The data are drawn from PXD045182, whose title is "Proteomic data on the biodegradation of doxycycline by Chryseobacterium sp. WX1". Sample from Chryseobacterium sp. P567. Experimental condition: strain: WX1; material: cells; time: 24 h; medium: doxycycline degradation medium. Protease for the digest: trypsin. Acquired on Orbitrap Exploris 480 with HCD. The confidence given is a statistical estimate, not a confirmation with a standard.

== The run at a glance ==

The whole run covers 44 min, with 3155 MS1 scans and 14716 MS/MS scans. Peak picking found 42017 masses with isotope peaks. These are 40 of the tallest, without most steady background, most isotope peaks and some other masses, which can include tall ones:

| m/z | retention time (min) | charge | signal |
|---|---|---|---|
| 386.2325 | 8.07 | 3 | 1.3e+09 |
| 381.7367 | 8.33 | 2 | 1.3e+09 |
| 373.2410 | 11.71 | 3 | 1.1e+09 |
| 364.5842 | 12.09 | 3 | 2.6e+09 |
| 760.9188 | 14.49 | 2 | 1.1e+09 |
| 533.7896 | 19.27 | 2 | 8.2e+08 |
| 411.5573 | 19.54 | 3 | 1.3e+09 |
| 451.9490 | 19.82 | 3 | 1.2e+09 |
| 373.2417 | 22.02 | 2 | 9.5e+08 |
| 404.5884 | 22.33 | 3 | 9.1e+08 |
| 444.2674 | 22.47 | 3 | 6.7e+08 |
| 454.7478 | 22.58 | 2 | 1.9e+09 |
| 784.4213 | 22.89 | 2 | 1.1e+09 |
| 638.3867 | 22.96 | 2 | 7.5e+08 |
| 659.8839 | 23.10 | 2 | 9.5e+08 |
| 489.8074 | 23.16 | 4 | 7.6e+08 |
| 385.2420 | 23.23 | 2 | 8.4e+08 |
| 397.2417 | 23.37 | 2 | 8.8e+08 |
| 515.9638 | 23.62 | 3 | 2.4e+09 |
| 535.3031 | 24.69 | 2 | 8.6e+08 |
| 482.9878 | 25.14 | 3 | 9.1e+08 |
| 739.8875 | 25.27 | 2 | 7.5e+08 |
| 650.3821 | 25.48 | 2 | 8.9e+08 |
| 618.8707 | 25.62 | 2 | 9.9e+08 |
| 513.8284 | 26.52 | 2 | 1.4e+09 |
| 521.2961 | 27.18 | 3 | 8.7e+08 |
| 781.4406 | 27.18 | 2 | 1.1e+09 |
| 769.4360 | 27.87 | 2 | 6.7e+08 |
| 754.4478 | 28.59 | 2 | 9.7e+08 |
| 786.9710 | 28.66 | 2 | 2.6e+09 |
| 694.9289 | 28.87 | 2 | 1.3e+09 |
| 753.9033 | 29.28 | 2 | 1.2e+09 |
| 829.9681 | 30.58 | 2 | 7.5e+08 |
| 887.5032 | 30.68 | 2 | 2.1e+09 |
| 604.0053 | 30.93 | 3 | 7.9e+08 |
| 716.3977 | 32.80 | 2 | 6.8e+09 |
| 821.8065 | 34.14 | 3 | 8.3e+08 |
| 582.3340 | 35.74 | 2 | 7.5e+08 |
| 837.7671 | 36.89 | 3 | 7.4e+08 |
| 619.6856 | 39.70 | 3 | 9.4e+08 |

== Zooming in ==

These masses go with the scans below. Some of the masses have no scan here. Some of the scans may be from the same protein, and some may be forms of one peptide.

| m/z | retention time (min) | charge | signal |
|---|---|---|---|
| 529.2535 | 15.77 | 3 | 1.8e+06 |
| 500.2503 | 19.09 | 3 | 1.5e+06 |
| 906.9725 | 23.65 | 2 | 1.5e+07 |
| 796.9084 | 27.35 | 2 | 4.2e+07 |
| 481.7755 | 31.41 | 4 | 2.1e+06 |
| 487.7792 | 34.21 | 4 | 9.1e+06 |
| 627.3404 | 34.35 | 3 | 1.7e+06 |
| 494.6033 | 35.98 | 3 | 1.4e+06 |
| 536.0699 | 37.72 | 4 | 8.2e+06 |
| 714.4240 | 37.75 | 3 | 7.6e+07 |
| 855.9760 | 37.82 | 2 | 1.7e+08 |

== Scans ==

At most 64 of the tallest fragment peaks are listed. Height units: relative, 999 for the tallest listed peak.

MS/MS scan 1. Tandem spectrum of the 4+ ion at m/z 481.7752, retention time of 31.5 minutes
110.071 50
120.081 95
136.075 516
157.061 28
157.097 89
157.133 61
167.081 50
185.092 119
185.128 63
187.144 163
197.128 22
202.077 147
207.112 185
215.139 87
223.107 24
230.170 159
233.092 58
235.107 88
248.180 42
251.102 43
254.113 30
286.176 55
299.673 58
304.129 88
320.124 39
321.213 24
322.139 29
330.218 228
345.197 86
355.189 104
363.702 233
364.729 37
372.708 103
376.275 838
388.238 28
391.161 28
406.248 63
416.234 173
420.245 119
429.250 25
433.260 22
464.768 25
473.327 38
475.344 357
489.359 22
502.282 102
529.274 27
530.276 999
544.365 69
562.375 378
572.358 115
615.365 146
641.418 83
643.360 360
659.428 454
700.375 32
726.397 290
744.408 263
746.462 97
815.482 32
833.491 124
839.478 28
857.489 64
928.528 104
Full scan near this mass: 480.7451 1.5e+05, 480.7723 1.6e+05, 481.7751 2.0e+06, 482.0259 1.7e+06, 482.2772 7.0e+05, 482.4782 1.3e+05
Hits:
* [TMT6plex]-DANITIAYSSPSVK[TMT6plex] (prob. 0.99)
Source protein: a variant or close relative of DUF2911 domain-containing protein (EU348_02765, A0A411DID1, Chryseobacterium indologenes)
Ion assignments: 136.075 = Y immonium; 157.097 = internal SP-CO; 157.133 = internal IA-CO; 167.081 = internal SP-H2O; 185.092 = internal SP; 185.128 = internal IA; 187.144 = internal IT-CO; 197.128 = internal IT-H2O; 207.112 = internal AY-CO; 215.139 = internal IT; 223.107 = internal YS-CO; 230.170 = intact tag; 233.092 = internal YS-H2O; 235.107 = internal AY; 251.102 = internal YS; 286.176 = internal TIA; 304.129 = internal AYS-H2O; 321.213 = y4-H2O^2; 322.139 = internal AYS; 330.218 = y4^2; 345.197 = b1; 364.729 = y5-H2O^2; 376.275 = y1; 388.238 = a2; 416.234 = b2; 475.344 = y2; 502.282 = a3; 530.276 = b3; 544.365 = y3-H2O; 562.375 = y3; 615.365 = a4; 641.418 = y4-H2O; 643.360 = b4; 659.428 = y4; 726.397 = b5-H2O; 744.408 = b5; 746.462 = y5; 815.482 = y6-H2O; 833.491 = y6; 839.478 = b6-H2O; 857.489 = b6; 928.528 = b7

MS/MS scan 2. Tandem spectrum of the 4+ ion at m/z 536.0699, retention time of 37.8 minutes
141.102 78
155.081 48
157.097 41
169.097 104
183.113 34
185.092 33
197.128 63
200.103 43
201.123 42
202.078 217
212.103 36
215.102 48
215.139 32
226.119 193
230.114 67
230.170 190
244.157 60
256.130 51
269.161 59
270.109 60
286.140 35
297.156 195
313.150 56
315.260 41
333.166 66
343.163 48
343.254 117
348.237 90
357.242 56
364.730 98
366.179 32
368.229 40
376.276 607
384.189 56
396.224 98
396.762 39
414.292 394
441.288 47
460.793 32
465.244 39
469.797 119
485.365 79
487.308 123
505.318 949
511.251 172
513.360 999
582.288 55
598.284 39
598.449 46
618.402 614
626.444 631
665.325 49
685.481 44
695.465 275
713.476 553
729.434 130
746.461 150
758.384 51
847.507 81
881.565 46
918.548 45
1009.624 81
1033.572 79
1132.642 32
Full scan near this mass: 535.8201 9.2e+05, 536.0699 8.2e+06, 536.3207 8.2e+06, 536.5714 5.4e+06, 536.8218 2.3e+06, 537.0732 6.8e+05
Hits:
* [TMT6plex]-IAVISPAGAVDATQLEK[TMT6plex] (prob. 0.99)
Source protein: LD-carboxypeptidase (EU348_19180, A0A411DS46, Chryseobacterium indologenes)
Ion assignments: 141.102 = internal PA-CO; 157.097 = internal SP-CO; 169.097 = internal PA; 183.113 = internal IS-H2O; 185.092 = internal SP; 200.103 = internal AGA; 201.123 = internal IS; 212.103 = internal TQ-H2O; 215.102 = internal VD; 226.119 = internal PAG; 230.114 = internal TQ; 230.170 = intact tag; 244.157 = y2-H2O^2; 256.130 = internal SPA; 286.140 = internal AVD; 297.156 = internal PAGA; 313.150 = internal SPAG; 315.260 = a1; 343.163 = internal GAVD; 343.254 = b1; 364.730 = y4-H2O^2; 376.276 = y1; 396.224 = internal PAGAV; 414.292 = b2; 485.365 = a3; 487.308 = y2-H2O; 505.318 = y2; 511.251 = internal PAGAVD; 513.360 = b3; 598.449 = a4; 618.402 = y3; 626.444 = b4; 685.481 = a5; 695.465 = b5-H2O; 713.476 = b5; 729.434 = y4-NH3; 746.461 = y4; 847.507 = y5; 881.565 = b7; 918.548 = y6; 1009.624 = b9; 1033.572 = y7; 1132.642 = y8

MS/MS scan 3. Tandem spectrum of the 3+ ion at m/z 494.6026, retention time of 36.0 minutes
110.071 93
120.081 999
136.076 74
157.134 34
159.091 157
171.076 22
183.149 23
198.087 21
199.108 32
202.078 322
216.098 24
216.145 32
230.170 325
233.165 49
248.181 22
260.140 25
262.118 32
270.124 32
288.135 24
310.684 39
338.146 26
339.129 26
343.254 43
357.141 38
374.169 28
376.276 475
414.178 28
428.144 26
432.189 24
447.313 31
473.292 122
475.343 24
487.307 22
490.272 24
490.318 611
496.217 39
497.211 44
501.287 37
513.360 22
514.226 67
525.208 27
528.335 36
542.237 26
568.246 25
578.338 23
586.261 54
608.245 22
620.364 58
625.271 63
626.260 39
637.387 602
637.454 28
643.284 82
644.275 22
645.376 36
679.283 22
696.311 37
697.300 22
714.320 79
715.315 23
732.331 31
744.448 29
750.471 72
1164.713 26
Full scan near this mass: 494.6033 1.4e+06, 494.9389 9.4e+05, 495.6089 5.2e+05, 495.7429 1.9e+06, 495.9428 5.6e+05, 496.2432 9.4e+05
Hits:
* QSGTWTAIFNK[TMT6plex] (prob. 0.99)
Source protein: DUF2911 domain-containing protein (EU348_02765, A0A411DID1, Chryseobacterium indologenes)
Ion assignments: 120.081 = F immonium; 159.091 = W immonium; 198.087 = b2-H2O; 216.098 = b2; 230.170 = intact tag; 260.140 = internal TW-CO; 262.118 = internal FN; 270.124 = internal TW-H2O; 288.135 = internal TW; 310.684 = y3-NH3^2; 357.141 = b4-NH3; 374.169 = b4; 376.276 = y1; 432.189 = internal SGTW; 473.292 = y2-NH3; 490.318 = y2; 542.237 = b5-H2O; 620.364 = y3-NH3; 637.387 = y3; 643.284 = b6-H2O; 714.320 = b7-H2O; 732.331 = b7; 750.471 = y4

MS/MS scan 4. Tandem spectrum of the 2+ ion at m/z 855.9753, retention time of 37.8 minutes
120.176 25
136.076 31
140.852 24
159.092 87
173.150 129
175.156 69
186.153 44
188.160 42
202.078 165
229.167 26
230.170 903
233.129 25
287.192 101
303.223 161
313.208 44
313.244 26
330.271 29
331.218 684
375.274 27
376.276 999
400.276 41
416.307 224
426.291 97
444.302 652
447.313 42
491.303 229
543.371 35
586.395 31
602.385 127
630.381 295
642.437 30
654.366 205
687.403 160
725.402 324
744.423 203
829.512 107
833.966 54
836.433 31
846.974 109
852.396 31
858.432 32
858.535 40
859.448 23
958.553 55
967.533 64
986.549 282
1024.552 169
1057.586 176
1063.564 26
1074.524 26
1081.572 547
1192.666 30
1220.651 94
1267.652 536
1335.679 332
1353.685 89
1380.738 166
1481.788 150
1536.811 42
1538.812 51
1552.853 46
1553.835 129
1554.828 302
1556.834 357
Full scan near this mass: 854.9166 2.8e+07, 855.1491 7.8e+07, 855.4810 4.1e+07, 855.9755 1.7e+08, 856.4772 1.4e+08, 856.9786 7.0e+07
Hits:
* [TMT6plex]-TIWGGLEAYDK[TMT6plex] (prob. 0.99)
Source protein: DUF2911 domain-containing protein (EU348_02765, A0A411DID1, Chryseobacterium indologenes)
Ion assignments: 136.076 = Y immonium; 159.092 = W immonium; 230.170 = intact tag; 303.223 = a1; 331.218 = b1; 376.276 = y1; 416.307 = a2; 426.291 = b2-H2O; 444.302 = b2; 491.303 = y2; 602.385 = a3; 630.381 = b3; 654.366 = y3; 687.403 = b4; 725.402 = y4; 744.423 = b5; 836.433 = y5-H2O; 846.974 = prec-H2O^2; 958.553 = a7; 967.533 = y6; 986.549 = b7; 1024.552 = y7; 1057.586 = b8; 1063.564 = y8-H2O; 1081.572 = y8; 1220.651 = b9; 1267.652 = y9; 1335.679 = b10; 1380.738 = y10

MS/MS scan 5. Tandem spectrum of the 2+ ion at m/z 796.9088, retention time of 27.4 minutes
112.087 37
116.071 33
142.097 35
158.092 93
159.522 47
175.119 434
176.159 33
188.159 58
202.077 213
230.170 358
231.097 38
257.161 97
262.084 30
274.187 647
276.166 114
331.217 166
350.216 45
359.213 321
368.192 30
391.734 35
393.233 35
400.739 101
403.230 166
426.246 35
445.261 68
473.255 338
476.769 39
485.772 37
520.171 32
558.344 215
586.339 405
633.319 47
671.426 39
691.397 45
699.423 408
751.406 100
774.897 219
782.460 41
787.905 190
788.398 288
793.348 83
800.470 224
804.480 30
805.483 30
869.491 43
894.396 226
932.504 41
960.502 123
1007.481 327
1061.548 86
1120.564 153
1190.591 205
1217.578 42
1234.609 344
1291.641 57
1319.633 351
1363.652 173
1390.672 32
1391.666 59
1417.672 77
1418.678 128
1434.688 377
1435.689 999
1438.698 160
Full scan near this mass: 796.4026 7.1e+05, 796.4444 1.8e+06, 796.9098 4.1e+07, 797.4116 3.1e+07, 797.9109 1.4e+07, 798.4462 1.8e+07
Hits:
* [TMT6plex]-ENILTC[Carbamidomethyl]TEEVR (prob. 0.99)
Source protein: Acyl-CoA thioesterase (EU348_12850, A0A411DNR9, Chryseobacterium indologenes)
Ion assignments: 112.087 = R-NH3 immonium; 158.092 = y1-NH3; 175.119 = y1; 230.170 = intact tag; 231.097 = internal TE; 257.161 = y2-NH3; 262.084 = internal TC[Carbamidomethyl]; 274.187 = y2; 331.217 = a1; 359.213 = b1; 403.230 = y3; 445.261 = a2; 473.255 = b2; 520.171 = internal C[Carbamidomethyl]TEE; 558.344 = a3; 586.339 = b3; 633.319 = y5; 671.426 = a4; 699.423 = b4; 782.460 = b5-H2O; 787.905 = prec-H2O^2; 788.398 = prec-NH3^2; 793.348 = y6; 800.470 = b5; 894.396 = y7; 932.504 = a6; 960.502 = b6; 1007.481 = y8; 1061.548 = b7; 1120.564 = y9; 1190.591 = b8; 1217.578 = y10-NH3; 1234.609 = y10; 1291.641 = a9; 1319.633 = b9

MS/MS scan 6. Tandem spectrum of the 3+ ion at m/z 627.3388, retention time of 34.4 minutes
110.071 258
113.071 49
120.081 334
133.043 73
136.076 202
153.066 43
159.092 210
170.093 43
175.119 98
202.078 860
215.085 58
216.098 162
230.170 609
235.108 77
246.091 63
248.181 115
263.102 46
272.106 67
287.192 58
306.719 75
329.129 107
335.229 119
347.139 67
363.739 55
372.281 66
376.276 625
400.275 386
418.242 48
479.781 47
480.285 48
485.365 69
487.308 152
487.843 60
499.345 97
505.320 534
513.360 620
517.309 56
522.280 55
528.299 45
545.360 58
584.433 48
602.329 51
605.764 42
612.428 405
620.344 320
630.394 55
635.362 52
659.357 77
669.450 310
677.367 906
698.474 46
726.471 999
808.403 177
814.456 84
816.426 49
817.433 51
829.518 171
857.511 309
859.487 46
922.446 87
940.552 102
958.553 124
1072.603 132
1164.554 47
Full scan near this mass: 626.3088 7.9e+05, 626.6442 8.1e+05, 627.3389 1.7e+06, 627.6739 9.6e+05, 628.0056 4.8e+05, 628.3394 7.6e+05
Hits:
* [TMT6plex]-GLIVGGMTNMGDEK[TMT6plex] (prob. 0.99)
Source protein: LD-carboxypeptidase (EU348_19180, A0A411DS46, Chryseobacterium indologenes)
Ion assignments: 216.098 = internal TN; 230.170 = intact tag; 246.091 = internal NM; 287.192 = b1; 329.129 = internal MTN-H2O; 347.139 = internal MTN; 372.281 = a2; 376.276 = y1; 400.275 = b2; 485.365 = a3; 487.308 = y2-H2O; 505.320 = y2; 513.360 = b3; 584.433 = a4; 602.329 = y3-H2O; 612.428 = b4; 620.344 = y3; 659.357 = y4-H2O; 669.450 = b5; 677.367 = y4; 698.474 = a6; 726.471 = b6; 808.403 = y5; 829.518 = a7; 857.511 = b7; 922.446 = y6; 940.552 = b8-H2O; 958.553 = b8; 1072.603 = b9

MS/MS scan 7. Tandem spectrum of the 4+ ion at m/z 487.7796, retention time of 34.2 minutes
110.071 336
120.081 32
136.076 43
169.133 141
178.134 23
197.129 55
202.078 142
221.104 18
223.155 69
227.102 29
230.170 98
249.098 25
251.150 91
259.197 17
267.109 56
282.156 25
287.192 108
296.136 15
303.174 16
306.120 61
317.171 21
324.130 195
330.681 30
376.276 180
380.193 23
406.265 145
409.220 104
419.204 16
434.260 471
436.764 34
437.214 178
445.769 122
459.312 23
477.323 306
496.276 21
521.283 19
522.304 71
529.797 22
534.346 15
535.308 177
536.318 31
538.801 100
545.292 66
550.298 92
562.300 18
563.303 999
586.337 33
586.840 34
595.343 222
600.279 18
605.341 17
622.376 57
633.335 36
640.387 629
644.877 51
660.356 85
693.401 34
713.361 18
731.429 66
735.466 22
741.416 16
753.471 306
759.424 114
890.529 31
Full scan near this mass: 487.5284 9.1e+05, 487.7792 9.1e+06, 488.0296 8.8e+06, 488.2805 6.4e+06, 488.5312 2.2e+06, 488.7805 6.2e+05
Hits:
* [TMT6plex]-GFEPVLGEHLYTK[TMT6plex] (prob. 0.99)
Source protein: a variant or close relative of LD-carboxypeptidase (EU348_19180, A0A411DS46, Chryseobacterium indologenes)
Ion assignments: 110.071 = H immonium; 120.081 = F immonium; 136.076 = Y immonium; 169.133 = internal PV-CO; 197.129 = internal PV; 223.155 = internal HL-CO; 227.102 = internal EP; 230.170 = intact tag; 249.098 = internal EH-H2O; 251.150 = internal HL; 259.197 = a1; 267.109 = internal EH; 287.192 = b1; 306.120 = internal GEH-H2O; 324.130 = internal GEH; 376.276 = y1; 380.193 = internal EHL; 406.265 = a2; 434.260 = b2; 436.764 = y5-H2O^2; 437.214 = internal LGEH; 445.769 = y5^2; 459.312 = y2-H2O; 477.323 = y2; 496.276 = internal PVLGE; 529.797 = y7-H2O^2; 535.308 = a3; 538.801 = y7^2; 545.292 = b3-H2O; 563.303 = b3; 586.337 = y8-H2O^2; 586.840 = y8-H2O^2 M+1; 595.343 = y8^2; 622.376 = y3-H2O; 633.335 = internal PVLGEH; 640.387 = y3; 644.877 = y9^2; 660.356 = b4; 693.401 = y10^2; 731.429 = a5; 735.466 = y4-H2O; 741.416 = b5-H2O; 753.471 = y4; 759.424 = b5; 890.529 = y5

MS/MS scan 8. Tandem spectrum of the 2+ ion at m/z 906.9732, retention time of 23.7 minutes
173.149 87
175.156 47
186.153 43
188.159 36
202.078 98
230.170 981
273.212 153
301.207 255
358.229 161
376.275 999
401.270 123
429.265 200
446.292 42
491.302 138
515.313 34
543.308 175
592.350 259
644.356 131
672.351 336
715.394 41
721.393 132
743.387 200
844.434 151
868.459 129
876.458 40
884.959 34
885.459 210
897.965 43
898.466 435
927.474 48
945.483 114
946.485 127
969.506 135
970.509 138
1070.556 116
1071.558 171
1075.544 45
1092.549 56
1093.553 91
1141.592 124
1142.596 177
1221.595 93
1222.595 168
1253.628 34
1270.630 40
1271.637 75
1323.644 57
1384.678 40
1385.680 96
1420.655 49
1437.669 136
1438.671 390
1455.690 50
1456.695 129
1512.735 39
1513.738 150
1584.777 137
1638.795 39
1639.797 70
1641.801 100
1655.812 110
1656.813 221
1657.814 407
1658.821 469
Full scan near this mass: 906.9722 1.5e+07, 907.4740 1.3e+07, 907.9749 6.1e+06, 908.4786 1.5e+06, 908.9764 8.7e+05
Hits:
* [TMT6plex]-AGANEATTFETDK[TMT6plex] (prob. 0.99)
Source protein: DUF2911 domain-containing protein (EU348_02765, A0A411DID1, Chryseobacterium indologenes)
Ion assignments: 230.170 = intact tag; 273.212 = a1; 301.207 = b1; 358.229 = b2; 376.275 = y1; 401.270 = a3; 429.265 = b3; 491.302 = y2; 515.313 = a4; 543.308 = b4; 592.350 = y3; 644.356 = a5; 672.351 = b5; 715.394 = a6; 721.393 = y4; 743.387 = b6; 844.434 = b7; 868.459 = y5; 897.965 = prec-H2O^2; 898.466 = prec-NH3^2; 927.474 = b8-H2O; 945.483 = b8; 946.485 = b8 M+1; 969.506 = y6; 970.509 = y6 M+1; 1070.556 = y7; 1092.549 = b9; 1141.592 = y8; 1221.595 = b10; 1270.630 = y9; 1384.678 = y10; 1437.669 = b12; 1512.735 = y12

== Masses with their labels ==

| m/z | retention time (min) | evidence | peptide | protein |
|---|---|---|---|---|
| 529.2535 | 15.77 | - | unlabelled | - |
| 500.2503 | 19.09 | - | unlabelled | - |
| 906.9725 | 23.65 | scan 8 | [TMT6plex]-AGANEATTFETDK[TMT6plex] | DUF2911 domain-containing protein (A0A411DID1) |
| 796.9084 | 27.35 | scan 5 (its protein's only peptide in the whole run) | [TMT6plex]-ENILTC[Carbamidomethyl]TEEVR | Acyl-CoA thioesterase (A0A411DNR9) (rests on one peptide) |
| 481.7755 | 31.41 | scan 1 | [TMT6plex]-DANITIAYSSPSVK[TMT6plex] | a variant or close relative of DUF2911 domain-containing protein (A0A411DID1) |
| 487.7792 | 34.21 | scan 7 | [TMT6plex]-GFEPVLGEHLYTK[TMT6plex] | a variant or close relative of LD-carboxypeptidase (A0A411DS46) |
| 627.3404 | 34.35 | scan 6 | [TMT6plex]-GLIVGGMTNMGDEK[TMT6plex] | LD-carboxypeptidase (A0A411DS46) |
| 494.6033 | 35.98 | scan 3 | QSGTWTAIFNK[TMT6plex] | DUF2911 domain-containing protein (A0A411DID1) |
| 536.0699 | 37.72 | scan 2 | [TMT6plex]-IAVISPAGAVDATQLEK[TMT6plex] | LD-carboxypeptidase (A0A411DS46) |
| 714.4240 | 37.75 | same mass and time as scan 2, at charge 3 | [TMT6plex]-IAVISPAGAVDATQLEK[TMT6plex] | LD-carboxypeptidase (A0A411DS46) |
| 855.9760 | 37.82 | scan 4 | [TMT6plex]-TIWGGLEAYDK[TMT6plex] | DUF2911 domain-containing protein (A0A411DID1) |

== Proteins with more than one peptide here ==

- Scans 1, 3, 4 and 8: 4 peptides of DUF2911 domain-containing protein (EU348_02765, A0A411DID1, Chryseobacterium indologenes) or of its close relatives.
- Scans 2, 6 and 7: 3 peptides of LD-carboxypeptidase (EU348_19180, A0A411DS46, Chryseobacterium indologenes) or of its close relatives.